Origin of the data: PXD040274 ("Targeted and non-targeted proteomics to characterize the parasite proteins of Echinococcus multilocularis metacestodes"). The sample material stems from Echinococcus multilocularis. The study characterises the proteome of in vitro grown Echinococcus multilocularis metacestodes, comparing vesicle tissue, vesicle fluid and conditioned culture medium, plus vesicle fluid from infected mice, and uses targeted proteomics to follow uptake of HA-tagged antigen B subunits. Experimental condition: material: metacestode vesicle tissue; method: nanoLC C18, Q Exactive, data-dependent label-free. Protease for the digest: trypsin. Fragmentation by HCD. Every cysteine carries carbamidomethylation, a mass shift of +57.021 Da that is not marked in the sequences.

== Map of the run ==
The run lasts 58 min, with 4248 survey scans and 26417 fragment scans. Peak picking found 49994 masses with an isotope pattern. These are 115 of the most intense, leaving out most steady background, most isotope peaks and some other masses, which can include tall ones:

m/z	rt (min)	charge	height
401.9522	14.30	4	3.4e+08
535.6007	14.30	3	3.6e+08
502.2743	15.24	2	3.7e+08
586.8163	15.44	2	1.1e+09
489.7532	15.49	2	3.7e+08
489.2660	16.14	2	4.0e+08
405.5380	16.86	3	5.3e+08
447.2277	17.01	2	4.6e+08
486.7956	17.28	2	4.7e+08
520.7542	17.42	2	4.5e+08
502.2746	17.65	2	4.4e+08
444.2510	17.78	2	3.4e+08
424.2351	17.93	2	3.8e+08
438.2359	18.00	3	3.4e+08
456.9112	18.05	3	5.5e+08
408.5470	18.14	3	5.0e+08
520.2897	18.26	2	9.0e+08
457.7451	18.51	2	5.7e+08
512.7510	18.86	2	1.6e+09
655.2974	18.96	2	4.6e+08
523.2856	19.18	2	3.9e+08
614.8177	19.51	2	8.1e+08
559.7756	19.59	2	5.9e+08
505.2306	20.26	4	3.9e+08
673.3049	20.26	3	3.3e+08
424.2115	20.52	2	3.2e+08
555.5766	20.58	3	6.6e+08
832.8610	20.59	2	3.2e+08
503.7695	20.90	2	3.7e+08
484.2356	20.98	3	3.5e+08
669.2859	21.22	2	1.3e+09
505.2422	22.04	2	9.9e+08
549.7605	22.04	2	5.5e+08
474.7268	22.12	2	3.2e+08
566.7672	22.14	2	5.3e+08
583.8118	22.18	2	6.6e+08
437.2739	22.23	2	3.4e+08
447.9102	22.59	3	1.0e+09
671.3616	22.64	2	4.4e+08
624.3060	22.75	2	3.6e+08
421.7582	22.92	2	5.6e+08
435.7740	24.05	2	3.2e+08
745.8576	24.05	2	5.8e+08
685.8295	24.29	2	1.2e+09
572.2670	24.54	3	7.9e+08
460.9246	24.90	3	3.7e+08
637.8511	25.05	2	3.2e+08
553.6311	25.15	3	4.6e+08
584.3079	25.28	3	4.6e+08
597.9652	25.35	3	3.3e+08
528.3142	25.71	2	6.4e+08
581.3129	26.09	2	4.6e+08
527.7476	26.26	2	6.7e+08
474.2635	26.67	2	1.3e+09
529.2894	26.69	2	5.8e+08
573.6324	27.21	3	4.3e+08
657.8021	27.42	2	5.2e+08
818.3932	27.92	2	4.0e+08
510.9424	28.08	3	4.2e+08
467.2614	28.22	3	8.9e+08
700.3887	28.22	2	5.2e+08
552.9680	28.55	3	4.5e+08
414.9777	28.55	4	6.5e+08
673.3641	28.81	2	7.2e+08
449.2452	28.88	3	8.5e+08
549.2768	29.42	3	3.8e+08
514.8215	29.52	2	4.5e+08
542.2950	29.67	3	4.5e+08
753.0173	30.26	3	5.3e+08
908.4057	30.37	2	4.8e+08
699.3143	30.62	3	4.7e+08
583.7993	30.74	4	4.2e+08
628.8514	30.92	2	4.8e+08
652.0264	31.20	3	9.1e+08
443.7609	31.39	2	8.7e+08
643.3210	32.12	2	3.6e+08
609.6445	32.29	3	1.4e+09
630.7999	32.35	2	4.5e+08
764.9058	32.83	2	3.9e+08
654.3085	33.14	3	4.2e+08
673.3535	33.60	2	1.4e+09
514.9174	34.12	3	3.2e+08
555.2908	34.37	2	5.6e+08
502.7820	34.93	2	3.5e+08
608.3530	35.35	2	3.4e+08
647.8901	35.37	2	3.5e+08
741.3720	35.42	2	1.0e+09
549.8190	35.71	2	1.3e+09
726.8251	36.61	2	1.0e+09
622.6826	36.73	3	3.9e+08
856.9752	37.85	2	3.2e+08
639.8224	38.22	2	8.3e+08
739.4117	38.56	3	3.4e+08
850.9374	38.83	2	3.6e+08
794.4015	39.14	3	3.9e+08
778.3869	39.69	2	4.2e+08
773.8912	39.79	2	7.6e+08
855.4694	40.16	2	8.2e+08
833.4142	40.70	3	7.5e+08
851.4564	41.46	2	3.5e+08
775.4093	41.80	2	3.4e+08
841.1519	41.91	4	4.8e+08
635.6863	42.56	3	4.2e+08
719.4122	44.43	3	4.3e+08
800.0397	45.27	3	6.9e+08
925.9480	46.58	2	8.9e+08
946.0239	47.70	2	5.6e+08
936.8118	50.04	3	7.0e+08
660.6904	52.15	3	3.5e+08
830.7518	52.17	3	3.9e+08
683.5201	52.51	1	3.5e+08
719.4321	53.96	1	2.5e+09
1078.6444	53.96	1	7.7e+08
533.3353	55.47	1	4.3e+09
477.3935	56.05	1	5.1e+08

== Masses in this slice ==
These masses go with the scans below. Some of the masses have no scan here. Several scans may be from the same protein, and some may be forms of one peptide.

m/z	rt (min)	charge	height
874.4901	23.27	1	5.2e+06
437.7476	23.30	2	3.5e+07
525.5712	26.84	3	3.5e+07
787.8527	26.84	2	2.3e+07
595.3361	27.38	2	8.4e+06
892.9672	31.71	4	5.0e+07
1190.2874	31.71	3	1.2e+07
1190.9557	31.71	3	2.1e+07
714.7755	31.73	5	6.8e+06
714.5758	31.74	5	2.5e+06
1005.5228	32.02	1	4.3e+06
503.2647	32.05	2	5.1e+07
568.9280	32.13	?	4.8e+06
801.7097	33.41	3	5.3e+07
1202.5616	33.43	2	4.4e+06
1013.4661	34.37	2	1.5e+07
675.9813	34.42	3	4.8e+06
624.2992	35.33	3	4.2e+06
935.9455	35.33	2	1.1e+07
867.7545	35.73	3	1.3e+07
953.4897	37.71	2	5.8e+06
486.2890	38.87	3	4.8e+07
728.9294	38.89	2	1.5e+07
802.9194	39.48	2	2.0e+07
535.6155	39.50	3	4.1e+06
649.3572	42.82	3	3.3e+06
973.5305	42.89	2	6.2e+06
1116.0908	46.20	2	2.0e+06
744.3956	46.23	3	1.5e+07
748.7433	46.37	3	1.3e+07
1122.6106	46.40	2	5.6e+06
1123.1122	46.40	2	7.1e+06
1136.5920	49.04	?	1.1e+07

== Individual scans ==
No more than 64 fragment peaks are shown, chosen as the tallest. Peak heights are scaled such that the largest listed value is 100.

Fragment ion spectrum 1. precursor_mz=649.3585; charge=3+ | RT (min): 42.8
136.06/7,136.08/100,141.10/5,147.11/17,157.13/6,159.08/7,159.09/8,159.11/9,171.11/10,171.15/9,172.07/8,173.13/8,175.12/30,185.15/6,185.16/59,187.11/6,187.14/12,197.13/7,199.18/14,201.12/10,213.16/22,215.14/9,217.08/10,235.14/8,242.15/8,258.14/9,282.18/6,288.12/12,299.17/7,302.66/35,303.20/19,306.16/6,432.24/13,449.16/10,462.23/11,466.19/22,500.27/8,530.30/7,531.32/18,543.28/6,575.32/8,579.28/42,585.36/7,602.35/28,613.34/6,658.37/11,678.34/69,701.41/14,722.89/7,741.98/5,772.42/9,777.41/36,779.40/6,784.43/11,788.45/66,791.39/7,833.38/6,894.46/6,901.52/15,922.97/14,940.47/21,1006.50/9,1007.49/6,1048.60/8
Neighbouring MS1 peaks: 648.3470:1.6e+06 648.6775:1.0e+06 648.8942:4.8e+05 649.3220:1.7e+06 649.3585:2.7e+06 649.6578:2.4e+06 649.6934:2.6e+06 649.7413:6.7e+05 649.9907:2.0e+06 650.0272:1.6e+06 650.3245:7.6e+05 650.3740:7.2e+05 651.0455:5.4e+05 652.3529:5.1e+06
Assigned peaks: 147.11: y1+, 303.20: y3+, 432.24: y4+, 531.32: y5+, 602.35: y6+, 701.41: y7+, 788.45: y8+, 901.52: y9+, 1048.60: y10+, 213.16: b2+, 500.27: b5+, 784.43: b8+, 282.18: b3-H2O+, 185.16: a2+, 258.14: internal-SVA, 288.12: internal-SAE, 462.23: internal-NFIS
Sequence: VISAELNGNFISVAVEGVK
Match confidence: high, 99%
Protein: Dihydrolipoyl dehydrogenase (EmuJ_000870200, A0A068Y997)

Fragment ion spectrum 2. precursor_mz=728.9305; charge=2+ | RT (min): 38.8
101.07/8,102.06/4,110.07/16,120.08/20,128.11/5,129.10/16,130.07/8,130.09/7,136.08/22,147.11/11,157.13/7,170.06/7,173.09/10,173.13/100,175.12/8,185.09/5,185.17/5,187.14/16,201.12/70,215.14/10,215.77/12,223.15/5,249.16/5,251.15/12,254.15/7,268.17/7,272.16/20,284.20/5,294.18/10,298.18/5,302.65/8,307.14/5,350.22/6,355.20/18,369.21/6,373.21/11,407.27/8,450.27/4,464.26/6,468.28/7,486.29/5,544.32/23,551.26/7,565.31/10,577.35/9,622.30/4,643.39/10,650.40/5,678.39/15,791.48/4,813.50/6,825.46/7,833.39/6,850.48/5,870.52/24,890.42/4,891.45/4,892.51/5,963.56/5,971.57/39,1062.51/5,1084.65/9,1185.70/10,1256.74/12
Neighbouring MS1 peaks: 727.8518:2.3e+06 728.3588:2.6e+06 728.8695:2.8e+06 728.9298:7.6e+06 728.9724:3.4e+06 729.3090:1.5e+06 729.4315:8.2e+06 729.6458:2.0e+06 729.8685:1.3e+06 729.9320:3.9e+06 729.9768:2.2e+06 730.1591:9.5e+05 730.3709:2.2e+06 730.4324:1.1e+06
Assigned peaks: 147.11: y1+, 294.18: y2+, 407.27: y3+, 544.32: y4+, 643.39: y5+, 813.50: y7+, 870.52: y8+, 971.57: y9+, 1084.65: y10+, 1185.70: y11+, 1256.74: y12+, 201.12: b2+, 272.16: b3+, 373.21: b4+, 486.29: b5+, 129.10: y1-H2O+, 130.09: y1-NH3+, 254.15: b3-H2O+, 355.20: b4-H2O+, 468.28: b5-H2O+, 173.13: a2+, 173.09: internal-AT, 187.14: internal-TL-CO, 215.14: internal-TL, 223.15: internal-HL-CO, 251.15: internal-HL, 350.22: internal-IVH, 110.07: imm H, 120.08: imm F
Sequence: TVATLTGGIVHLFK
Match confidence: high, 99%
Protein: Dihydrolipoyl dehydrogenase (EmuJ_000870200, A0A068Y997)

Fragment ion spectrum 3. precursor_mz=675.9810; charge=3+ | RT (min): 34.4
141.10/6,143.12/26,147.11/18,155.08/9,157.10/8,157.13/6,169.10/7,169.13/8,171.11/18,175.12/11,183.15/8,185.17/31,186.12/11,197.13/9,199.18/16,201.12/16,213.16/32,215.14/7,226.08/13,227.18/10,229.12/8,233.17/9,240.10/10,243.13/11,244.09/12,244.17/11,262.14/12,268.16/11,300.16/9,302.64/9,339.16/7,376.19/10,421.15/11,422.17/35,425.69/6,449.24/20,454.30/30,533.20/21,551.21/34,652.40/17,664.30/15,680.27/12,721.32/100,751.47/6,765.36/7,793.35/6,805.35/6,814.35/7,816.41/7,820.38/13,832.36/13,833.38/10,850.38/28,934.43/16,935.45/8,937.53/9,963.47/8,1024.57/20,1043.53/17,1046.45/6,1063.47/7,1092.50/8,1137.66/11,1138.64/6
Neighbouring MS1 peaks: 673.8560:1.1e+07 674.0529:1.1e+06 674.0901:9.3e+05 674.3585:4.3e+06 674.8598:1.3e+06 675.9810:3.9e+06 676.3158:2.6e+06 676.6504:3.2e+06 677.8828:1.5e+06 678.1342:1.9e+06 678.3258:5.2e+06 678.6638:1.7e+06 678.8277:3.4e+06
Assigned peaks: 147.11: y1+, 262.14: y2+, 422.17: y3+, 551.21: y4+, 664.30: y5+, 721.32: y6+, 820.38: y7+, 934.43: y8+, 1063.47: y9+, 421.15: b3+, 680.27: b6+, 793.35: b7+, 850.38: b8+, 963.47: b9+, 1092.50: b10+, 533.20: y4-H2O+, 1046.45: y9-NH3+, 832.36: b8-H2O+, 765.36: a7+, 143.12: internal-GL-CO, 157.10: internal-VG, 171.11: internal-GL, 215.14: internal-LE-CO, 226.08: internal-EN-H2O, 243.13: internal-LE, 244.09: internal-EN, 300.16: internal-GLE
Sequence: CPYTTGLGLENVGIECDK
Match confidence: high, 99%
Protein: Dihydrolipoyl dehydrogenase (EmuJ_000870200, A0A068Y997)

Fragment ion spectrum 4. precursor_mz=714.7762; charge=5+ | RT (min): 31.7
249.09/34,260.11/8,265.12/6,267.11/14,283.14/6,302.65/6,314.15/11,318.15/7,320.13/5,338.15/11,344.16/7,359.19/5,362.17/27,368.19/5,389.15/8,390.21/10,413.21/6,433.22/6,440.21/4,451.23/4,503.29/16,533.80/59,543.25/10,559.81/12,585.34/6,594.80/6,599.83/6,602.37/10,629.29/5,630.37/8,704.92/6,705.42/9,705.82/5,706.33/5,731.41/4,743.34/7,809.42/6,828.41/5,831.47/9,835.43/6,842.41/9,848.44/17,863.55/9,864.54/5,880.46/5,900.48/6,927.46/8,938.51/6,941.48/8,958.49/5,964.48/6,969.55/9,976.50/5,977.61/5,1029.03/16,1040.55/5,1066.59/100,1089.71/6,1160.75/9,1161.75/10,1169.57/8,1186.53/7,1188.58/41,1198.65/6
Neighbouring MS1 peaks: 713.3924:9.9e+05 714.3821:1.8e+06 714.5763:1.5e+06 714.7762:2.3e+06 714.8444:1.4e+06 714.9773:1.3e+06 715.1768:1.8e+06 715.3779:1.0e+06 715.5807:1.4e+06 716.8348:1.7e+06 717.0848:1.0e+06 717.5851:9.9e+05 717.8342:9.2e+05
Assigned peaks: 390.21: y3+, 503.29: y4+, 602.37: y5+, 731.41: y6+, 976.50: y9+, 1188.58: y11+, 594.80: y11++, 809.42: y15++, 1029.03: y19++, 848.44: y24+++, 900.48: y26+++, 314.15: b3+, 413.21: b4+, 629.29: b6+, 927.46: b9+, 585.34: y5-NH3+, 958.49: y9-H2O+, 359.19: internal-GSIT, 440.21: internal-PNEV
Sequence: ANQVESLQGVGSITKPNEVTVTKPDGSTEVINTR at M+1
Match confidence: fairly high, 90%
Protein: Dihydrolipoyl dehydrogenase (EmuJ_000870200, A0A068Y997)

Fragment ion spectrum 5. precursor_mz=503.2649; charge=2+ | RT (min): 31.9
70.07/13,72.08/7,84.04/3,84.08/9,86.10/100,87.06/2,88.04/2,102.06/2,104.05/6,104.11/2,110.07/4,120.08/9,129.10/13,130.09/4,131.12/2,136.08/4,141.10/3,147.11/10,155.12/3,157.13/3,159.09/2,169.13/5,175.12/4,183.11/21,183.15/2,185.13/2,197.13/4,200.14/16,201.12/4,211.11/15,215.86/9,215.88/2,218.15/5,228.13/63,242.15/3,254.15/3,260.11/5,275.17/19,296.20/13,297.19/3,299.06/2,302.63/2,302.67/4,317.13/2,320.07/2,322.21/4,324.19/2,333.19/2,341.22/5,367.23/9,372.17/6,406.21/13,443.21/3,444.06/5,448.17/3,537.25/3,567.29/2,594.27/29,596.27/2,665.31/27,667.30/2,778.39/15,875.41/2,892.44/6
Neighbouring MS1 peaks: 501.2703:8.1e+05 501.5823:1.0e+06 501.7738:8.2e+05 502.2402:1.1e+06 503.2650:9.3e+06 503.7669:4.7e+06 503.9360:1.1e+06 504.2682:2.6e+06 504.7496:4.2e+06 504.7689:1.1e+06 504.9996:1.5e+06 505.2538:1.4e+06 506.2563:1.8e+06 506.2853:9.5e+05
Assigned peaks: 147.11: y1+, 218.15: y2+, 275.17: y3+, 406.21: y4+, 537.25: y5+, 594.27: y6+, 665.31: y7+, 778.39: y8+, 892.44: y9+, 228.13: b2+, 341.22: b3+, 129.10: y1-H2O+, 130.09: y1-NH3+, 201.12: y2-NH3+, 875.41: y9-NH3+, 211.11: b2-NH3+, 324.19: b3-NH3+, 200.14: a2+, 157.13: internal-LA-CO, 185.13: internal-LA, 242.15: internal-LAG, 260.11: internal-AGM, 84.08: imm K-NH3, 86.10: imm L/I, 87.06: imm N, 104.05: imm M
Sequence: LNLAGMMGAK
Match confidence: high, 99%
Protein: Dihydrolipoyl dehydrogenase (EmuJ_000870200, A0A068Y997)

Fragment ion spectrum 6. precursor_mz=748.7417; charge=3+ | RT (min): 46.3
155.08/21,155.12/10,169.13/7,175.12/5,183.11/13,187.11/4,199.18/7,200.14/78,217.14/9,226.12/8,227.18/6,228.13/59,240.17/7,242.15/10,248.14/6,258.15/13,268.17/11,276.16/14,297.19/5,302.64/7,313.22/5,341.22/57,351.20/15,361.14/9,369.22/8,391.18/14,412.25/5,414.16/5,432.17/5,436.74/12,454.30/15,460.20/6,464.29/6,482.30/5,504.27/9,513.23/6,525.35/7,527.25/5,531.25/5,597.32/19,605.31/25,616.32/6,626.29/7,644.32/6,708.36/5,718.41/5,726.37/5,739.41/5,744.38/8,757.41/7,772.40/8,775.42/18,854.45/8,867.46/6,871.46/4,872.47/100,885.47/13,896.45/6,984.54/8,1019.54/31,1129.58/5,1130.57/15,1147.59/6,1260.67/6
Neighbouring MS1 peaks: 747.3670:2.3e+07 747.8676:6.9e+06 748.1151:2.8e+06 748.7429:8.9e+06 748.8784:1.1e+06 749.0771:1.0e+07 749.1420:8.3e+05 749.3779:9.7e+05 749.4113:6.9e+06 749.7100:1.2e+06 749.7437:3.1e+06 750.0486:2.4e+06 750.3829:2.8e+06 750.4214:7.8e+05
Assigned peaks: 276.16: y2+, 391.18: y3+, 504.27: y4+, 605.31: y5+, 718.41: y6+, 775.42: y7+, 872.47: y8+, 436.74: y8++, 1019.54: y9+, 1147.59: y10+, 1260.67: y11+, 228.13: b2+, 341.22: b3+, 454.30: b4+, 525.35: b5+, 885.47: b9+, 984.54: b10+, 258.15: y2-H2O+, 757.41: y7-H2O+, 854.45: y8-H2O+, 1129.58: y10-H2O+, 1130.57: y10-NH3+, 772.40: y14-H2O++, 867.46: b9-H2O+, 200.14: a2+, 313.22: a3+, 155.08: internal-PG, 199.18: internal-IL-CO, 227.18: internal-IL, 242.15: internal-IQ, 268.17: internal-PGI, 361.14: internal-TGSD, 369.22: internal-PGIT, 482.30: internal-PGITI, 597.32: internal-PGITID
Sequence: NILIATGSDVIQFPGITIDEK
Match confidence: high, 99%
Protein: Dihydrolipoyl dehydrogenase (EmuJ_000870200, A0A068Y997)

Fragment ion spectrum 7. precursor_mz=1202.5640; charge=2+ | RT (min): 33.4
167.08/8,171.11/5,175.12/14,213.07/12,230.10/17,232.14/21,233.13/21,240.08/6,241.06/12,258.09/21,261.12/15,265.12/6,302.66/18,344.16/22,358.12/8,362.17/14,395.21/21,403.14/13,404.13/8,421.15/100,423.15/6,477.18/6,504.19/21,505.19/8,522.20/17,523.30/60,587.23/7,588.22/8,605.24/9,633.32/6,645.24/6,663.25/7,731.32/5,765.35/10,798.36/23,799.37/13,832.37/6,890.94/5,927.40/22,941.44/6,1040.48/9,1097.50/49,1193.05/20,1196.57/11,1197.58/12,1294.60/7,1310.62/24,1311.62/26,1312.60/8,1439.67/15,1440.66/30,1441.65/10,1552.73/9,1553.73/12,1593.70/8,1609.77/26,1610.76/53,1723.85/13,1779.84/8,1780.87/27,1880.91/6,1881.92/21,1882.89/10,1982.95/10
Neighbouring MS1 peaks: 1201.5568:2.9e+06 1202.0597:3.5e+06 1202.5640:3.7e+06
Assigned peaks: 175.12: y1+, 232.14: y2+, 395.21: y3+, 523.30: y4+, 798.36: y6+, 927.40: y7+, 1040.48: y8+, 1097.50: y9+, 1196.57: y10+, 1310.62: y11+, 1439.67: y12+, 1552.73: y13+, 1609.77: y14+, 1880.91: y17+, 258.09: b2+, 421.15: b3+, 522.20: b4+, 240.08: b2-H2O+, 403.14: b3-H2O+, 504.19: b4-H2O+, 605.24: b5-H2O+, 832.37: b8-H2O+, 230.10: a2+, 1193.05: precursor-NH3++, 171.11: internal-GL, 233.13: internal-PY-CO, 261.12: internal-PY, 265.12: internal-YT, 344.16: internal-PYT-H2O, 362.17: internal-PYT, 633.32: internal-PYTTGL, 1197.58: y10+ isotope, 1311.62: y11+ isotope, 1440.66: y12+ isotope, 1553.73: y13+ isotope, 1610.76: y14+ isotope, 1881.92: y17+ isotope
Sequence: CPYTTGLGLENVGIECDKYGR at M+2
Match confidence: fairly high, 95%
Protein: Dihydrolipoyl dehydrogenase (EmuJ_000870200, A0A068Y997)

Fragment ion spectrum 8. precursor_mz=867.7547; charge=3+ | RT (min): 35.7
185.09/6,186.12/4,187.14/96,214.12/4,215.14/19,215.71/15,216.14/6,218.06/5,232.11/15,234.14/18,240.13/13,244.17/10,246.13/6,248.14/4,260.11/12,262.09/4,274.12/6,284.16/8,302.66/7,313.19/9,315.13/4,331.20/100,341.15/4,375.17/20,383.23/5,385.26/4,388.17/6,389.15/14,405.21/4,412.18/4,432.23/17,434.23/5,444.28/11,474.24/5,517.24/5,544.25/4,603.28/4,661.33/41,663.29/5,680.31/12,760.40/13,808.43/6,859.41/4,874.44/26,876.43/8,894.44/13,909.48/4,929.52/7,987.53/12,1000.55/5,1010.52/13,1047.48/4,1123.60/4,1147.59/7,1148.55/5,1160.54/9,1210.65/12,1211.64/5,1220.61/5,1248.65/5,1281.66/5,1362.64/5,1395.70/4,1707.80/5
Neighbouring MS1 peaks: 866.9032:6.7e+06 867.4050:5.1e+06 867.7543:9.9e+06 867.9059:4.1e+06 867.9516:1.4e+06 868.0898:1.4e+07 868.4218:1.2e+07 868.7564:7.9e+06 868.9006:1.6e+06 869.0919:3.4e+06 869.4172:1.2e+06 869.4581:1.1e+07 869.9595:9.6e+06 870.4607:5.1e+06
Assigned peaks: 234.14: y2+, 331.20: y3+, 444.28: y4+, 302.66: y5++, 661.33: y6+, 760.40: y7+, 874.44: y8+, 987.53: y9+, 215.14: b2+, 375.17: b3+, 474.24: b4+, 603.28: b5+, 894.44: b7+, 216.14: y2-H2O+, 313.19: y3-H2O+, 876.43: b7-H2O+, 187.14: a2+, 185.09: internal-PS, 186.12: internal-NV-CO, 214.12: internal-NV, 218.06: internal-GC, 232.11: internal-CV-CO, 246.13: internal-IC-CO, 260.11: internal-CV, 262.09: internal-TC, 274.12: internal-IC, 388.17: internal-CLN, 389.15: internal-CVE, 517.24: internal-CVEK
Sequence: TICVEKYPTFGGTCLNVGCIPSK
Match confidence: high, 99%
Protein: Dihydrolipoyl dehydrogenase (EmuJ_000870200, A0A068Y997)

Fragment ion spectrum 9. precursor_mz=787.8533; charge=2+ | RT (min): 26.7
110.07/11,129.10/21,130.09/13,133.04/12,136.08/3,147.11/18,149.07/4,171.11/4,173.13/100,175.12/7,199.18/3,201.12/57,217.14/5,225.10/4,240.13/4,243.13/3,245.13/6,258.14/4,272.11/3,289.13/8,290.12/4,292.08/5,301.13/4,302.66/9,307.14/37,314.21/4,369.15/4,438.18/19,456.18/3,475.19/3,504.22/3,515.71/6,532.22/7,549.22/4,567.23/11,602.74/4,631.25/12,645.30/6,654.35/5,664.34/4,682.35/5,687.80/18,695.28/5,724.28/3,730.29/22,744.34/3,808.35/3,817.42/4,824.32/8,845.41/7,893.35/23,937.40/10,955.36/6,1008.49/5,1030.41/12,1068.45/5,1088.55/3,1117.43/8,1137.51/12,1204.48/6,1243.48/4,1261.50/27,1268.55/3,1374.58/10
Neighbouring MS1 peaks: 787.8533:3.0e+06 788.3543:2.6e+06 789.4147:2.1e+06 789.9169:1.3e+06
Assigned peaks: 147.11: y1+, 307.14: y2+, 438.18: y3+, 567.23: y4+, 730.29: y5+, 893.35: y6+, 1030.41: y7+, 515.71: y7++, 1117.43: y8+, 1204.48: y9+, 602.74: y9++, 1261.50: y10+, 631.25: y10++, 1374.58: y11+, 687.80: y11++, 744.34: y12++, 201.12: b2+, 314.21: b3+, 682.35: b7+, 845.41: b8+, 1008.49: b9+, 1137.51: b10+, 1268.55: b11+, 129.10: y1-H2O+, 130.09: y1-NH3+, 289.13: y2-H2O+, 290.12: y2-NH3+, 549.22: y4-H2O+, 1243.48: y10-H2O+, 664.34: b7-H2O+, 173.13: a2+, 654.35: a7+, 817.42: a8+, 171.11: internal-LG, 225.10: internal-SH, 240.13: internal-LGS-H2O, 258.14: internal-LGS, 292.08: internal-MC, 301.13: internal-HY, 369.15: internal-GSSH, 456.18: internal-YYE, 475.19: internal-SSHY, 110.07: imm H, 133.04: imm C(cam), 136.08: imm Y
Sequence: SLLGSSHYYEMCK
Match confidence: high, 99%
Protein: Dihydrolipoyl dehydrogenase (EmuJ_000870200, A0A068Y997)

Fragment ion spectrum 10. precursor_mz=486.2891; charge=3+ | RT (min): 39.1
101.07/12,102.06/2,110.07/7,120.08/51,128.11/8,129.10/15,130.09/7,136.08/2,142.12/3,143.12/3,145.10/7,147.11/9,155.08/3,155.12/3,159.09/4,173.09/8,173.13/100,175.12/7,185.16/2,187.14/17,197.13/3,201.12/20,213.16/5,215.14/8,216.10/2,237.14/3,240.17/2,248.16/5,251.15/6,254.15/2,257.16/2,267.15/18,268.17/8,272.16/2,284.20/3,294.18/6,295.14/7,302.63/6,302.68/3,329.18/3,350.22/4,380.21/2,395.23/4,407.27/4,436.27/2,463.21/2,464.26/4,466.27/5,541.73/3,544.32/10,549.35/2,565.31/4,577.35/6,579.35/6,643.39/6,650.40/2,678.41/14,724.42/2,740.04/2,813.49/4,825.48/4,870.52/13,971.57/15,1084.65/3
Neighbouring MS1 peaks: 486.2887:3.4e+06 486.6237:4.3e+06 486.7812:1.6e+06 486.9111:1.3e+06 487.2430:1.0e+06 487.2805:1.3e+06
The same neutral mass as scan 2, in a different charge state and at about the same time. The peaks in common include that scan's y2+, y3+, y4+, y5+, y7+, y8+, y9+ and y10+.
Assigned peaks: 147.11: y1+, 294.18: y2+, 407.27: y3+, 544.32: y4+, 643.39: y5+, 813.49: y7+, 870.52: y8+, 971.57: y9+, 1084.65: y10+, 678.41: y13++, 201.12: b2+, 272.16: b3+, 129.10: y1-H2O+, 130.09: y1-NH3+, 254.15: b3-H2O+, 173.13: a2+, 145.10: internal-AT-CO, 155.08: internal-AT-H2O, 173.09: internal-AT, 185.16: internal-IV-CO, 187.14: internal-TL-CO, 197.13: internal-TL-H2O, 213.16: internal-IV, 215.14: internal-TL, 216.10: internal-TGG, 237.14: internal-VH, 251.15: internal-HL, 329.18: internal-LTGG, 350.22: internal-IVH, 110.07: imm H, 120.08: imm F
Sequence: TVATLTGGIVHLFK
Match confidence: high, 99%
Protein: Dihydrolipoyl dehydrogenase (EmuJ_000870200, A0A068Y997)

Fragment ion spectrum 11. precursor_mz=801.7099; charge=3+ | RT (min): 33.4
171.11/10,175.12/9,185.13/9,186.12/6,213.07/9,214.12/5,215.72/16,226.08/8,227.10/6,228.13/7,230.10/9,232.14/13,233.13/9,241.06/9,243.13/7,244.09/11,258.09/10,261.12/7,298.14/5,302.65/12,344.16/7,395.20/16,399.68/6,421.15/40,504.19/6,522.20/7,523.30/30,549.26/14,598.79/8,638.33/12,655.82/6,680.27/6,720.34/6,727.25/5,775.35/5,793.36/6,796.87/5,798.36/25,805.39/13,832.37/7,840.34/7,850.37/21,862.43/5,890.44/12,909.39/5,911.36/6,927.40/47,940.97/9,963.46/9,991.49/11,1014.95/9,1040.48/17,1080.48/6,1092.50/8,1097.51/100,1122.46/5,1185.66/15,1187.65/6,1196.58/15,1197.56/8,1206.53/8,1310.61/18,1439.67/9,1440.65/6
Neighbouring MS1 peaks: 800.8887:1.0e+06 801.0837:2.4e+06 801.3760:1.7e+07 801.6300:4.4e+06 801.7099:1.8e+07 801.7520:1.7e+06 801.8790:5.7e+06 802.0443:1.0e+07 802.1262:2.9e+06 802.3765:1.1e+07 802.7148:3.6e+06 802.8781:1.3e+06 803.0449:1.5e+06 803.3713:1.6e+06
Assigned peaks: 175.12: y1+, 232.14: y2+, 395.20: y3+, 523.30: y4+, 638.33: y5+, 798.36: y6+, 399.68: y6++, 927.40: y7+, 1040.48: y8+, 1097.51: y9+, 549.26: y9++, 1196.58: y10+, 598.79: y10++, 1310.61: y11+, 655.82: y11++, 1439.67: y12+, 720.34: y12++, 805.39: y14++, 890.44: y16++, 940.97: y17++, 991.49: y18++, 258.09: b2+, 421.15: b3+, 522.20: b4+, 680.27: b6+, 793.36: b7+, 850.37: b8+, 963.46: b9+, 1092.50: b10+, 1206.53: b11+, 909.39: y7-H2O+, 1080.48: y9-NH3+, 796.87: y14-NH3++, 504.19: b4-H2O+, 775.35: b7-H2O+, 832.37: b8-H2O+, 230.10: a2+, 171.11: internal-GL, 186.12: internal-NV-CO, 214.12: internal-NV, 226.08: internal-EN-H2O, 228.13: internal-GLG, 233.13: internal-PY-CO, 243.13: internal-LE, 244.09: internal-EN, 261.12: internal-PY
Sequence: CPYTTGLGLENVGIECDKYGR at M+1
Match confidence: high, 98%
Protein: Dihydrolipoyl dehydrogenase (EmuJ_000870200, A0A068Y997)

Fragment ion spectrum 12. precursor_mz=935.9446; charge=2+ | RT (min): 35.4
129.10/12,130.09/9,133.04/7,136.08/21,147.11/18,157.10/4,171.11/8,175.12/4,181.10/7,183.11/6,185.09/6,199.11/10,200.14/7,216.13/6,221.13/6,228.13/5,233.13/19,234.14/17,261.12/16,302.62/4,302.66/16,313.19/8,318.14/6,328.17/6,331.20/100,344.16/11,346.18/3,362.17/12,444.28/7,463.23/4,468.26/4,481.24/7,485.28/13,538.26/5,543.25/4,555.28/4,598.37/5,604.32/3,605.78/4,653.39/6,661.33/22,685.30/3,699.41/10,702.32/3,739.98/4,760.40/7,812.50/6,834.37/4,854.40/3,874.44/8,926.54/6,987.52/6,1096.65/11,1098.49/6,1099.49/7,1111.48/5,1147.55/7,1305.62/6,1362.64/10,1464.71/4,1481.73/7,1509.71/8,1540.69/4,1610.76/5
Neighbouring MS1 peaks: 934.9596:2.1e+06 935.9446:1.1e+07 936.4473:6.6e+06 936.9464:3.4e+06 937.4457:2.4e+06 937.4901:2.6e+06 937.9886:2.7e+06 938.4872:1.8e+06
Against scan 8, the neutral mass is about 730.37 Da lighter. The peaks in common include scan 8's y2+, y3+, y4+, y6+, y7+, y8+ and y9+.
Assigned peaks: 147.11: y1+, 234.14: y2+, 331.20: y3+, 444.28: y4+, 604.32: y5+, 661.33: y6+, 760.40: y7+, 874.44: y8+, 987.52: y9+, 1147.55: y10+, 1305.62: y12+, 1362.64: y13+, 1509.71: y14+, 1610.76: y15+, 854.40: y16++, 261.12: b2+, 362.17: b3+, 1111.48: b10+, 1540.69: b14+, 129.10: y1-H2O+, 130.09: y1-NH3+, 216.13: y2-H2O+, 313.19: y3-H2O+, 344.16: b3-H2O+, 233.13: a2+, 157.10: internal-VG, 171.11: internal-PT-CO, 181.10: internal-PT-H2O, 185.09: internal-PS, 199.11: internal-PT, 200.14: internal-LN-CO, 228.13: internal-LN, 328.17: internal-PTF-H2O, 346.18: internal-PTF, 133.04: imm C(cam), 136.08: imm Y
Sequence: YPTFGGTCLNVGCIPSK
Match confidence: high, 99%
Protein: Dihydrolipoyl dehydrogenase (EmuJ_000870200, A0A068Y997)

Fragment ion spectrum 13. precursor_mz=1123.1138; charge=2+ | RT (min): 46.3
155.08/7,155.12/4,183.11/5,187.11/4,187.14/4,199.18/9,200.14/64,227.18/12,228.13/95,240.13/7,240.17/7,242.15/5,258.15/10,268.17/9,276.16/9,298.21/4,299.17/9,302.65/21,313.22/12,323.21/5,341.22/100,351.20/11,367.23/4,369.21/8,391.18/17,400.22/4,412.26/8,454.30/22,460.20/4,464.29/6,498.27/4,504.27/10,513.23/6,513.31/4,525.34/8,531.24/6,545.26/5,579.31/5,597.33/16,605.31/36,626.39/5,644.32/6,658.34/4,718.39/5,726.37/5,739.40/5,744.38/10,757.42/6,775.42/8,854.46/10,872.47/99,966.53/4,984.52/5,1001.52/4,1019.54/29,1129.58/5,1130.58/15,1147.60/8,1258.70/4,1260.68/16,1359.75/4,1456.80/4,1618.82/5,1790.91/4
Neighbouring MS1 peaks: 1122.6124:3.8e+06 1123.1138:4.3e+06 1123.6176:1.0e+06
Assigned peaks: 276.16: y2+, 391.18: y3+, 504.27: y4+, 605.31: y5+, 718.39: y6+, 775.42: y7+, 872.47: y8+, 1019.54: y9+, 1147.60: y10+, 1260.68: y11+, 1359.75: y12+, 1618.82: y15+, 1790.91: y17+, 228.13: b2+, 341.22: b3+, 454.30: b4+, 525.34: b5+, 626.39: b6+, 258.15: y2-H2O+, 854.46: y8-H2O+, 1001.52: y9-H2O+, 1129.58: y10-H2O+, 1130.58: y10-NH3+, 323.21: b3-H2O+, 966.53: b10-H2O+, 200.14: a2+, 313.22: a3+, 155.08: internal-PG, 199.18: internal-IL-CO, 227.18: internal-IL, 242.15: internal-IQ, 268.17: internal-PGI, 298.21: internal-LIA, 369.21: internal-PGIT, 597.33: internal-PGITID
Sequence: NILIATGSDVIQFPGITIDEK at M+1
Match confidence: high, 99%
Protein: Dihydrolipoyl dehydrogenase (EmuJ_000870200, A0A068Y997)

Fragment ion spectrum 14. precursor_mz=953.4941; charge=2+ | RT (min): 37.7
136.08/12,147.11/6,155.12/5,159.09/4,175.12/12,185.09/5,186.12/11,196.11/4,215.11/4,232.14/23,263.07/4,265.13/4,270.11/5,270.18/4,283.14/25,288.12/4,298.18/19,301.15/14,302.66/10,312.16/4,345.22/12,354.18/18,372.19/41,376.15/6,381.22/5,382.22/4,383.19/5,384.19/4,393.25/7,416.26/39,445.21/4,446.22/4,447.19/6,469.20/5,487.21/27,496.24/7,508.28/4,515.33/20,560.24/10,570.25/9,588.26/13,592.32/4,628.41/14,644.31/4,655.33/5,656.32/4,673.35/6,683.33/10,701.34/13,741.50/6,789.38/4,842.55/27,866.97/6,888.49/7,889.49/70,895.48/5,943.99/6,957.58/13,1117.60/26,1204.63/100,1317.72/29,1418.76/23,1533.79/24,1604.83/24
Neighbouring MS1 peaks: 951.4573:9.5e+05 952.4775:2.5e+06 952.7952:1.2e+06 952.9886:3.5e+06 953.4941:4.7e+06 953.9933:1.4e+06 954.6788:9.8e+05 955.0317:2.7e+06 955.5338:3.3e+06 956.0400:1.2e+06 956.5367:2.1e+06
Assigned peaks: 175.12: y1+, 232.14: y2+, 345.22: y3+, 416.26: y4+, 515.33: y5+, 628.41: y6+, 741.50: y7+, 842.55: y8+, 957.58: y9+, 1117.60: y10+, 1204.63: y11+, 1317.72: y12+, 1418.76: y13+, 1533.79: y14+, 1604.83: y15+, 866.97: y16++, 895.48: y17++, 301.15: b3+, 372.19: b4+, 487.21: b5+, 588.26: b6+, 701.34: b7+, 215.11: y2-NH3+, 283.14: b3-H2O+, 354.18: b4-H2O+, 469.20: b5-H2O+, 570.25: b6-H2O+, 683.33: b7-H2O+, 673.35: a7+, 943.99: precursor-H2O++, 186.12: internal-GK, 270.11: internal-ADT-H2O, 288.12: internal-ADT
Sequence: DGKADTISCDTLLVAIGR at M+1
Match confidence: high, 99%
Protein: Dihydrolipoyl dehydrogenase (EmuJ_000870200, A0A068Y997)

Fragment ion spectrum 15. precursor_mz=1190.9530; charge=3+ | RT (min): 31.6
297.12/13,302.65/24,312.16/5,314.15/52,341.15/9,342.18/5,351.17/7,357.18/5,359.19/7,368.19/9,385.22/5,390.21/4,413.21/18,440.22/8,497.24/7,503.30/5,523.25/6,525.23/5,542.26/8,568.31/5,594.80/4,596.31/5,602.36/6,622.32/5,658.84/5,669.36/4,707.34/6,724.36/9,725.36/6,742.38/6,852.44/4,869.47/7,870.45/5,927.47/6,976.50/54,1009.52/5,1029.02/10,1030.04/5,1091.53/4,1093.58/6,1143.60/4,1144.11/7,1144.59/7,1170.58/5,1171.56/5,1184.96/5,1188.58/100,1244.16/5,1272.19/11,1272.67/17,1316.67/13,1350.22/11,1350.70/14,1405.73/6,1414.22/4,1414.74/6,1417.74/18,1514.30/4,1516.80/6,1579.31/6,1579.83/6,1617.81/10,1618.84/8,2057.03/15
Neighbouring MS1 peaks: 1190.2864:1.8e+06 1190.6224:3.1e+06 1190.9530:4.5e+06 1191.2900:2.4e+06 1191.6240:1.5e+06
Assigned peaks: 390.21: y3+, 503.30: y4+, 602.36: y5+, 976.50: y9+, 1091.53: y10+, 1188.58: y11+, 594.80: y11++, 1316.67: y12+, 658.84: y12++, 1417.74: y13+, 1516.80: y14+, 1617.81: y15+, 1093.58: y20++, 1144.11: y21++, 1244.16: y23++, 1272.67: y24++, 1350.70: y26++, 1414.74: y27++, 1579.31: y30++, 314.15: b3+, 413.21: b4+, 542.26: b5+, 742.38: b7+, 927.47: b9+, 1170.58: b12+, 1171.56: y11-NH3+, 1405.73: y27-H2O++, 297.12: b3-NH3+, 525.23: b5-NH3+, 724.36: b7-H2O+, 725.36: b7-NH3+, 385.22: a4+, 1184.96: precursor-NH3+++, 342.18: internal-NQV, 357.18: internal-QVE, 359.19: internal-GSIT
Sequence: ANQVESLQGVGSITKPN(+0.98)EVTVTKPDGSTEVINTR at M+1
Match confidence: medium, 70%
Other candidates: ANQVESLQGVGSITKPNEVTVTKPDGSTEVINTR at M+2 [very low, 15%]; ANQVESLQ(+0.98)GVGSITKPNEVTVTKPDGSTEVINTR at M+1 [very low, 5%]
Protein: Dihydrolipoyl dehydrogenase (EmuJ_000870200, A0A068Y997)

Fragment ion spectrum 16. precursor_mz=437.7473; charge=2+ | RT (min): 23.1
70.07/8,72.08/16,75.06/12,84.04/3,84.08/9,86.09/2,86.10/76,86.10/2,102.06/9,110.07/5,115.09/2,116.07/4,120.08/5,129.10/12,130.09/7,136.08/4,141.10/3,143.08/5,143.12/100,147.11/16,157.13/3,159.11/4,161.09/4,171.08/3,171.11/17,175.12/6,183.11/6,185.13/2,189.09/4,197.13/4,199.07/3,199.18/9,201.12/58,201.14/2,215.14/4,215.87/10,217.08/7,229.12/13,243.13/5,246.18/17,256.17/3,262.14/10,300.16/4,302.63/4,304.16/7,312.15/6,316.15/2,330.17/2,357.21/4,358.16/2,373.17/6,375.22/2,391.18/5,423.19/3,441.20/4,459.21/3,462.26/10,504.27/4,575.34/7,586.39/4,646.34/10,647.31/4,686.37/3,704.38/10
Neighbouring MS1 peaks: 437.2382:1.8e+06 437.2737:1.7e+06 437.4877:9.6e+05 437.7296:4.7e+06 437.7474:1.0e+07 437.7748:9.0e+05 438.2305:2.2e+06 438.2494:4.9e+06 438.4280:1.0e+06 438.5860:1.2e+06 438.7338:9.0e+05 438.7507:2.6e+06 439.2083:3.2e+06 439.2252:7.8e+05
Assigned peaks: 147.11: y1+, 246.18: y2+, 375.22: y3+, 462.26: y4+, 575.34: y5+, 704.38: y6+, 171.11: b2+, 300.16: b3+, 129.10: y1-H2O+, 130.09: y1-NH3+, 357.21: y3-H2O+, 686.37: y6-H2O+, 143.12: a2+, 183.11: internal-LS-H2O, 189.09: internal-SE-CO, 199.07: internal-SE-H2O, 201.12: internal-LS, 215.14: internal-IE-CO, 217.08: internal-SE, 229.12: internal-EV, 243.13: internal-IE, 312.15: internal-ELS-H2O, 316.15: internal-SEV, 330.17: internal-ELS, 459.21: internal-ELSE, 72.08: imm V, 84.04: imm E-H2O, 84.08: imm K-NH3, 86.10: imm L/I, 102.06: imm E
Sequence: GIELSEVK
Match confidence: high, 99%
Protein: Dihydrolipoyl dehydrogenase (EmuJ_000870200, A0A068Y997)

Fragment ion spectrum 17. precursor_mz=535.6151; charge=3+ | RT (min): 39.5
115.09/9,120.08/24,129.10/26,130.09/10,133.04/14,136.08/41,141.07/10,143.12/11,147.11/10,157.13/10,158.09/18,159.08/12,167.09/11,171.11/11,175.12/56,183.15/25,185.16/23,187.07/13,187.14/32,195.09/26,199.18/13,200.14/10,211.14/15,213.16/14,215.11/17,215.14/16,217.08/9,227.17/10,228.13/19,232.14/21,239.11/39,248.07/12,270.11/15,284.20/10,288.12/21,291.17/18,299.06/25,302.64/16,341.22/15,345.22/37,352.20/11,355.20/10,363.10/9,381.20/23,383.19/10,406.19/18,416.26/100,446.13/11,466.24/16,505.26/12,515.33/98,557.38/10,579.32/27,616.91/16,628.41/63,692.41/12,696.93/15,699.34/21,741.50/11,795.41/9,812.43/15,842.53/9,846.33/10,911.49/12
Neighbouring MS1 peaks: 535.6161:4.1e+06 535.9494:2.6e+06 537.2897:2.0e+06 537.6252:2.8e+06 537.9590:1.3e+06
Assigned peaks: 175.12: y1+, 232.14: y2+, 345.22: y3+, 416.26: y4+, 515.33: y5+, 628.41: y6+, 741.50: y7+, 187.07: b2+, 288.12: b3+, 158.09: y1-NH3+, 215.11: y2-NH3+, 270.11: b3-H2O+, 383.19: b4-H2O+, 846.33: b8-H2O+, 159.08: a2+, 284.20: internal-LVA, 341.22: internal-VAIG, 363.10: internal-SCD, 133.04: imm C(cam)
Sequence: ADTISCDTLLVAIGR
Match confidence: high, 99%
Protein: Dihydrolipoyl dehydrogenase (EmuJ_000870200, A0A068Y997)

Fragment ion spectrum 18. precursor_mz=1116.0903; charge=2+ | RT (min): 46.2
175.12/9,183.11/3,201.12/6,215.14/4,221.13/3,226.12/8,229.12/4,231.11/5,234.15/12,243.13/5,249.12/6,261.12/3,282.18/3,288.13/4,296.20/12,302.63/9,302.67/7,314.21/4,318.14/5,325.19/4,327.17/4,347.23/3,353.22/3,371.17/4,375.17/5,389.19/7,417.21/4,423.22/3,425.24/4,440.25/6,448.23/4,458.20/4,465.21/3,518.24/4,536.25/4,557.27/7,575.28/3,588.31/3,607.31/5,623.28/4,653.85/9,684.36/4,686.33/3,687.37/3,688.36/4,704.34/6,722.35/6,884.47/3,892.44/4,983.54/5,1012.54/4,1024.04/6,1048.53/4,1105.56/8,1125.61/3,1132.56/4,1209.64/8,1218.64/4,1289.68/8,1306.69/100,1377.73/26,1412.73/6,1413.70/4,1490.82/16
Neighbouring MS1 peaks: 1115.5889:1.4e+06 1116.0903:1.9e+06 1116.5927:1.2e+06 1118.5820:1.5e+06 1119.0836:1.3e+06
Assigned peaks: 234.15: y2+, 347.23: y3+, 607.31: y5+, 722.35: y6+, 892.44: y8+, 1048.53: y10+, 1105.56: y11+, 1218.64: y12+, 1412.73: y14+, 201.12: b2+, 314.21: b3+, 1012.54: b9+, 1125.61: b10+, 704.34: y6-H2O+, 183.11: b2-H2O+, 296.20: b3-H2O+, 687.37: b6-H2O+, 1377.73: b14-H2O+, 1490.82: b15-H2O+
Sequence: VTIVEYLGHIGGVGIDMEISK at M+1
Match confidence: high, 99%
Protein: Dihydrolipoyl dehydrogenase (EmuJ_000870200, A0A068Y997)
Apparently also in the isolation window: FTFSASVLAPPEVTVLMGAHR, 2+, precursor 1115.59. Ions: 175.12: y1+, 249.12: b2+, 684.36: y6+, 884.47: y8+, 1209.64: y11+, 1306.69: y12+

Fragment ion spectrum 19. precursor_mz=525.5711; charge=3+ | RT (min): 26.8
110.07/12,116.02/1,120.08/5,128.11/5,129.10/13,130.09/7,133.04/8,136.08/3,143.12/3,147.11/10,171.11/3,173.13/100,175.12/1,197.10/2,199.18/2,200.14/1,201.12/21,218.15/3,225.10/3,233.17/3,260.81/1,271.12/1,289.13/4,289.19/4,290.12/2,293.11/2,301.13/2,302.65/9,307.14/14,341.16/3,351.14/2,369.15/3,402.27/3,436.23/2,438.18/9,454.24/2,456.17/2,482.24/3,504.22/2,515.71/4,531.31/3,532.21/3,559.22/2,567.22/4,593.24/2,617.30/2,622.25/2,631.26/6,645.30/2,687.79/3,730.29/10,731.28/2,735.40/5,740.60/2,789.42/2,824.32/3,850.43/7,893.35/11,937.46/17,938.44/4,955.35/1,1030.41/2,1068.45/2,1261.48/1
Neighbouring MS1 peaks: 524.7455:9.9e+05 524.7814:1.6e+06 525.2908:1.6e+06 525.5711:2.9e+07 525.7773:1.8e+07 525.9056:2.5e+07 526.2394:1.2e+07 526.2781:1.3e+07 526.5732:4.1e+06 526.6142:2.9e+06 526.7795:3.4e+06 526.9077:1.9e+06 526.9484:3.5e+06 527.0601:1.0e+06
The same neutral mass as scan 9, in a different charge state and at about the same time. Recurring here: that scan's y4+, y5+, y6+, y7+, y7++, y10+, y10++ and y11++.
Assigned peaks: 147.11: y1+, 307.14: y2+, 438.18: y3+, 567.22: y4+, 730.29: y5+, 893.35: y6+, 1030.41: y7+, 515.71: y7++, 559.22: y8++, 1261.48: y10+, 631.26: y10++, 687.79: y11++, 201.12: b2+, 129.10: y1-H2O+, 130.09: y1-NH3+, 289.13: y2-H2O+, 290.12: y2-NH3+, 622.25: y10-H2O++, 173.13: a2+, 143.12: internal-LG-CO, 171.11: internal-LG, 197.10: internal-SH-CO, 225.10: internal-SH, 293.11: internal-YE, 301.13: internal-HY, 369.15: internal-GSSH, 456.17: internal-YYE, 593.24: internal-HYYE, 110.07: imm H, 133.04: imm C(cam), 136.08: imm Y
Sequence: SLLGSSHYYEMCK
Match confidence: high, 99%
Protein: Dihydrolipoyl dehydrogenase (EmuJ_000870200, A0A068Y997)
Apparently also in the isolation window: ISDGFELAAK, 2+, precursor 525.78. Ions: 218.15: y2+, 289.19: y3+, 402.27: y4+, 531.31: y5+, 735.40: y7+, 850.43: y8+

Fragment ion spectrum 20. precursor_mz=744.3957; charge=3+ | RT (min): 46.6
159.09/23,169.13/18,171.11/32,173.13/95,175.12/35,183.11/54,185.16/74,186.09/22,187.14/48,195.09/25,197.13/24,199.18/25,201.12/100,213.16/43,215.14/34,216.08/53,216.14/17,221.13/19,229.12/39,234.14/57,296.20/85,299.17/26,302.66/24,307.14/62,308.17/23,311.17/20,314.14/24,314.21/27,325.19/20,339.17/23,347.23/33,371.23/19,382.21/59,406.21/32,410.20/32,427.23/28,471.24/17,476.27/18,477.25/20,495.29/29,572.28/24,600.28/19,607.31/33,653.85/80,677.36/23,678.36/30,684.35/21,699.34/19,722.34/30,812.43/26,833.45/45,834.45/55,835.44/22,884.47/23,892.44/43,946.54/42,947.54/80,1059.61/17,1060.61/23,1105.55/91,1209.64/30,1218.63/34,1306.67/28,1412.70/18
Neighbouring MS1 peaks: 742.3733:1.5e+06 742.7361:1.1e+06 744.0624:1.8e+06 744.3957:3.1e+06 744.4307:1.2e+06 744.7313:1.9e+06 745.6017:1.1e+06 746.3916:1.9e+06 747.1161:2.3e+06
Assigned peaks: 234.14: y2+, 347.23: y3+, 476.27: y4+, 607.31: y5+, 722.34: y6+, 892.44: y8+, 1105.55: y11+, 1218.63: y12+, 678.36: y13++, 201.12: b2+, 314.21: b3+, 216.14: y2-H2O+, 183.11: b2-H2O+, 296.20: b3-H2O+, 173.13: a2+, 308.17: internal-LGH, 471.24: internal-YLGH
Sequence: VTIVEYLGHIGGVGIDMEISK at M+1
Match confidence: high, 99%
Protein: Dihydrolipoyl dehydrogenase (EmuJ_000870200, A0A068Y997)

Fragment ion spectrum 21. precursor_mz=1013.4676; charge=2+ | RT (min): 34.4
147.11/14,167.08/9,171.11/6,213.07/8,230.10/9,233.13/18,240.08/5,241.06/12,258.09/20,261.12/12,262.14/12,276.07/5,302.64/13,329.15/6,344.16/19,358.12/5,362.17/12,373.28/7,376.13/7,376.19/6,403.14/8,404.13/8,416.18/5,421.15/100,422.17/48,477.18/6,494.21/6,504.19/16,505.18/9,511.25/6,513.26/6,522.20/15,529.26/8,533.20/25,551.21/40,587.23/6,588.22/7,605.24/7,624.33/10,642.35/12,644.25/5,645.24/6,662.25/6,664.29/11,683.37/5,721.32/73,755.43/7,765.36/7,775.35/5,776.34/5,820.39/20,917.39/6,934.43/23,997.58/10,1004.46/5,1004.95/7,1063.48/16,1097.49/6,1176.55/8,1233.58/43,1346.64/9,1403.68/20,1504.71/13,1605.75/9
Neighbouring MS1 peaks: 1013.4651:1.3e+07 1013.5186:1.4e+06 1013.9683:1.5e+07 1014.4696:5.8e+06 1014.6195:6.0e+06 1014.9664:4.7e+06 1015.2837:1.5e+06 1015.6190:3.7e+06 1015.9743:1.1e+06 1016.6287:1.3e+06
Same neutral mass as scan 3, at another charge and at about the same time. Recurring here: that scan's y2+, y3+, y4+, y5+, y6+, y7+, y8+ and y9+.
Assigned peaks: 147.11: y1+, 262.14: y2+, 422.17: y3+, 551.21: y4+, 664.29: y5+, 721.32: y6+, 820.39: y7+, 934.43: y8+, 1063.48: y9+, 1176.55: y10+, 1233.58: y11+, 1346.64: y12+, 1403.68: y13+, 1504.71: y14+, 1605.75: y15+, 258.09: b2+, 421.15: b3+, 522.20: b4+, 533.20: y4-H2O+, 917.39: y8-NH3+, 240.08: b2-H2O+, 403.14: b3-H2O+, 504.19: b4-H2O+, 605.24: b5-H2O+, 662.25: b6-H2O+, 775.35: b7-H2O+, 230.10: a2+, 494.21: a4+, 1004.46: precursor-H2O++, 1004.95: precursor-NH3++, 171.11: internal-GL, 233.13: internal-PY-CO, 261.12: internal-PY, 276.07: internal-CD, 344.16: internal-PYT-H2O, 362.17: internal-PYT
Sequence: CPYTTGLGLENVGIECDK
Match confidence: high, 99%
Protein: Dihydrolipoyl dehydrogenase (EmuJ_000870200, A0A068Y997)

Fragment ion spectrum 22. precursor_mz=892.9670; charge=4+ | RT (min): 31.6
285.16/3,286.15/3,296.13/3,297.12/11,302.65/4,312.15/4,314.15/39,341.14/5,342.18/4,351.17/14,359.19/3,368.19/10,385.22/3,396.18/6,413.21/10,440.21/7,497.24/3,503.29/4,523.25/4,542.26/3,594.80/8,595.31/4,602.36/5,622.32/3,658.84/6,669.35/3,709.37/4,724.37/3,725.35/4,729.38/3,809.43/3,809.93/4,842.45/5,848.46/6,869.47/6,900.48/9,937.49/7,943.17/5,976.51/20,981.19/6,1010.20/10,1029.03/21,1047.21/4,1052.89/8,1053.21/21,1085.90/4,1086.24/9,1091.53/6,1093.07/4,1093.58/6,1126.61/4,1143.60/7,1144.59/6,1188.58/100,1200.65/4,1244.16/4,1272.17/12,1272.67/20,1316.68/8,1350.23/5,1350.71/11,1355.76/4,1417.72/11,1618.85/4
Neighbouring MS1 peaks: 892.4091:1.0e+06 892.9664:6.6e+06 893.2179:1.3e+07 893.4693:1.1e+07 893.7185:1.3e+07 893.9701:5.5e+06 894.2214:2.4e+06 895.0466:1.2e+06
Assigned peaks: 503.29: y4+, 602.36: y5+, 976.51: y9+, 1091.53: y10+, 1188.58: y11+, 594.80: y11++, 1316.68: y12+, 658.84: y12++, 1417.72: y13+, 709.37: y13++, 809.43: y15++, 1029.03: y19++, 1093.07: y20++, 1143.60: y21++, 1272.17: y24++, 848.46: y24+++, 1350.23: y26++, 900.48: y26+++, 943.17: y27+++, 1052.89: y30+++, 1085.90: y31+++, 314.15: b3+, 413.21: b4+, 542.26: b5+, 296.13: b3-H2O+, 297.12: b3-NH3+, 396.18: b4-NH3+, 724.37: b7-H2O+, 725.35: b7-NH3+, 286.15: a3+, 385.22: a4+, 285.16: internal-QGV, 341.14: internal-PNE, 359.19: internal-GSIT, 440.21: internal-PNEV, 809.93: y15++ isotope, 1086.24: y31+++ isotope, 1093.58: y20++ isotope, 1272.67: y24++ isotope
Sequence: ANQVESLQGVGSITKPNEVTVTKPDGSTEVINTR
Match confidence: high, 99%
Protein: Dihydrolipoyl dehydrogenase (EmuJ_000870200, A0A068Y997)

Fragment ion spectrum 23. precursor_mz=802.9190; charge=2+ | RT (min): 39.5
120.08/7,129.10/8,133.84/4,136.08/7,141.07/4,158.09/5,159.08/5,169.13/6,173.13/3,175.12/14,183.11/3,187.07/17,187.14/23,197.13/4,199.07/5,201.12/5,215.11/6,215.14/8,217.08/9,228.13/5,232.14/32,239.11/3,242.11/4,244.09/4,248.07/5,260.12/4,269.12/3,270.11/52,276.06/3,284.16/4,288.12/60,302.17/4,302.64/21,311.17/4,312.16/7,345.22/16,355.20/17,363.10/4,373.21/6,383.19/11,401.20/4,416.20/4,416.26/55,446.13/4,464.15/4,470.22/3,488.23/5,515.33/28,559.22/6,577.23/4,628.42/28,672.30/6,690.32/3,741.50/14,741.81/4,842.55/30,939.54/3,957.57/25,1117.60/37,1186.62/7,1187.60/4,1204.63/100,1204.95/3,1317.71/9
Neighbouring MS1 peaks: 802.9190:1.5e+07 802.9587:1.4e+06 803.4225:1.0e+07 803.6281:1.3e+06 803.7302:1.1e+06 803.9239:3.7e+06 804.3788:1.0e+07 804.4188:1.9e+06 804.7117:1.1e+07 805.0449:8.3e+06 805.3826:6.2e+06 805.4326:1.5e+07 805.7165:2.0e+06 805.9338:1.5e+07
The same neutral mass as scan 17, at another charge and at about the same time. The peaks in common include scan 17's b3+, y1+, y2+, y3+, y4+, y5+, y6+ and y7+.
Assigned peaks: 175.12: y1+, 232.14: y2+, 345.22: y3+, 416.26: y4+, 515.33: y5+, 628.42: y6+, 741.50: y7+, 842.55: y8+, 957.57: y9+, 1117.60: y10+, 1204.63: y11+, 1317.71: y12+, 187.07: b2+, 288.12: b3+, 401.20: b4+, 488.23: b5+, 158.09: y1-NH3+, 215.11: y2-NH3+, 1186.62: y11-H2O+, 1187.60: y11-NH3+, 270.11: b3-H2O+, 383.19: b4-H2O+, 470.22: b5-H2O+, 159.08: a2+, 260.12: a3+, 373.21: a4+, 173.13: internal-IS-CO, 183.11: internal-IS-H2O, 187.14: internal-TI-CO, 197.13: internal-TI-H2O, 199.07: internal-DT-H2O, 201.12: internal-IS, 215.14: internal-TI, 217.08: internal-DT, 248.07: internal-SC, 276.06: internal-CD, 284.16: internal-TIS-H2O, 302.17: internal-TIS, 363.10: internal-SCD, 464.15: internal-SCDT
Sequence: ADTISCDTLLVAIGR
Match confidence: high, 99%
Protein: Dihydrolipoyl dehydrogenase (EmuJ_000870200, A0A068Y997)

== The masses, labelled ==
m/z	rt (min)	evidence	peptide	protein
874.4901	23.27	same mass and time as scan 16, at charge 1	GIELSEVK	Dihydrolipoyl dehydrogenase (A0A068Y997)
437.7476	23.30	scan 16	GIELSEVK	Dihydrolipoyl dehydrogenase (A0A068Y997)
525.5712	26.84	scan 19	SLLGSSHYYEMCK	Dihydrolipoyl dehydrogenase (A0A068Y997)
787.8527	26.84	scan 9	SLLGSSHYYEMCK	Dihydrolipoyl dehydrogenase (A0A068Y997)
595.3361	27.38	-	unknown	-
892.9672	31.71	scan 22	ANQVESLQGVGSITKPNEVTVTKPDGSTEVINTR	Dihydrolipoyl dehydrogenase (A0A068Y997)
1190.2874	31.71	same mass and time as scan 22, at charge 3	ANQVESLQGVGSITKPNEVTVTKPDGSTEVINTR	Dihydrolipoyl dehydrogenase (A0A068Y997)
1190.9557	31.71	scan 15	ANQVESLQGVGSITKPN(+0.98)EVTVTKPDGSTEVINTR at M+1 (uncertain)	Dihydrolipoyl dehydrogenase (A0A068Y997)
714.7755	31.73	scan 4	ANQVESLQGVGSITKPNEVTVTKPDGSTEVINTR at M+1	Dihydrolipoyl dehydrogenase (A0A068Y997)
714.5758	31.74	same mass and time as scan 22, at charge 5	ANQVESLQGVGSITKPNEVTVTKPDGSTEVINTR	Dihydrolipoyl dehydrogenase (A0A068Y997)
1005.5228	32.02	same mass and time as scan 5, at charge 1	LNLAGMMGAK	Dihydrolipoyl dehydrogenase (A0A068Y997)
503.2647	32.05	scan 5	LNLAGMMGAK	Dihydrolipoyl dehydrogenase (A0A068Y997)
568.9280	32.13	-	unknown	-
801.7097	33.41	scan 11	CPYTTGLGLENVGIECDKYGR at M+1	Dihydrolipoyl dehydrogenase (A0A068Y997)
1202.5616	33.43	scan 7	CPYTTGLGLENVGIECDKYGR at M+2	Dihydrolipoyl dehydrogenase (A0A068Y997)
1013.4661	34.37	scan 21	CPYTTGLGLENVGIECDK	Dihydrolipoyl dehydrogenase (A0A068Y997)
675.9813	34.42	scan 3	CPYTTGLGLENVGIECDK	Dihydrolipoyl dehydrogenase (A0A068Y997)
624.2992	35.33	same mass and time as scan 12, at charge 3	YPTFGGTCLNVGCIPSK	Dihydrolipoyl dehydrogenase (A0A068Y997)
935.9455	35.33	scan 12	YPTFGGTCLNVGCIPSK	Dihydrolipoyl dehydrogenase (A0A068Y997)
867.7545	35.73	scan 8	TICVEKYPTFGGTCLNVGCIPSK	Dihydrolipoyl dehydrogenase (A0A068Y997)
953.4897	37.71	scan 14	DGKADTISCDTLLVAIGR at M+1	Dihydrolipoyl dehydrogenase (A0A068Y997)
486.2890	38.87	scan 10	TVATLTGGIVHLFK	Dihydrolipoyl dehydrogenase (A0A068Y997)
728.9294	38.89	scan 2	TVATLTGGIVHLFK	Dihydrolipoyl dehydrogenase (A0A068Y997)
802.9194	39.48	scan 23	ADTISCDTLLVAIGR	Dihydrolipoyl dehydrogenase (A0A068Y997)
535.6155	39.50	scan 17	ADTISCDTLLVAIGR	Dihydrolipoyl dehydrogenase (A0A068Y997)
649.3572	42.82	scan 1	VISAELNGNFISVAVEGVK	Dihydrolipoyl dehydrogenase (A0A068Y997)
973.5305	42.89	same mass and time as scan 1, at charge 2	VISAELNGNFISVAVEGVK	Dihydrolipoyl dehydrogenase (A0A068Y997)
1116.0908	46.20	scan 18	VTIVEYLGHIGGVGIDMEISK at M+1	Dihydrolipoyl dehydrogenase (A0A068Y997)
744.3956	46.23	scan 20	VTIVEYLGHIGGVGIDMEISK at M+1	Dihydrolipoyl dehydrogenase (A0A068Y997)
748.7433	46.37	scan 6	NILIATGSDVIQFPGITIDEK	Dihydrolipoyl dehydrogenase (A0A068Y997)
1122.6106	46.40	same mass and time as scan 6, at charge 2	NILIATGSDVIQFPGITIDEK	Dihydrolipoyl dehydrogenase (A0A068Y997)
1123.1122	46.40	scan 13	NILIATGSDVIQFPGITIDEK at M+1	Dihydrolipoyl dehydrogenase (A0A068Y997)
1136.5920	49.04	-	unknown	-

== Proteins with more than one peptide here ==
- Scans 1, 2, 3, 4, 5, 6, 7, 8, 9, 10, 11, 12, 13, 14, 15, 16, 17, 18, 19, 20, 21, 22 and 23: 14 peptides of Dihydrolipoyl dehydrogenase (EmuJ_000870200, A0A068Y997). These scans cover residues 53-88, 96-113, 116-184, 225-245 and 264-321 of its 494 residues.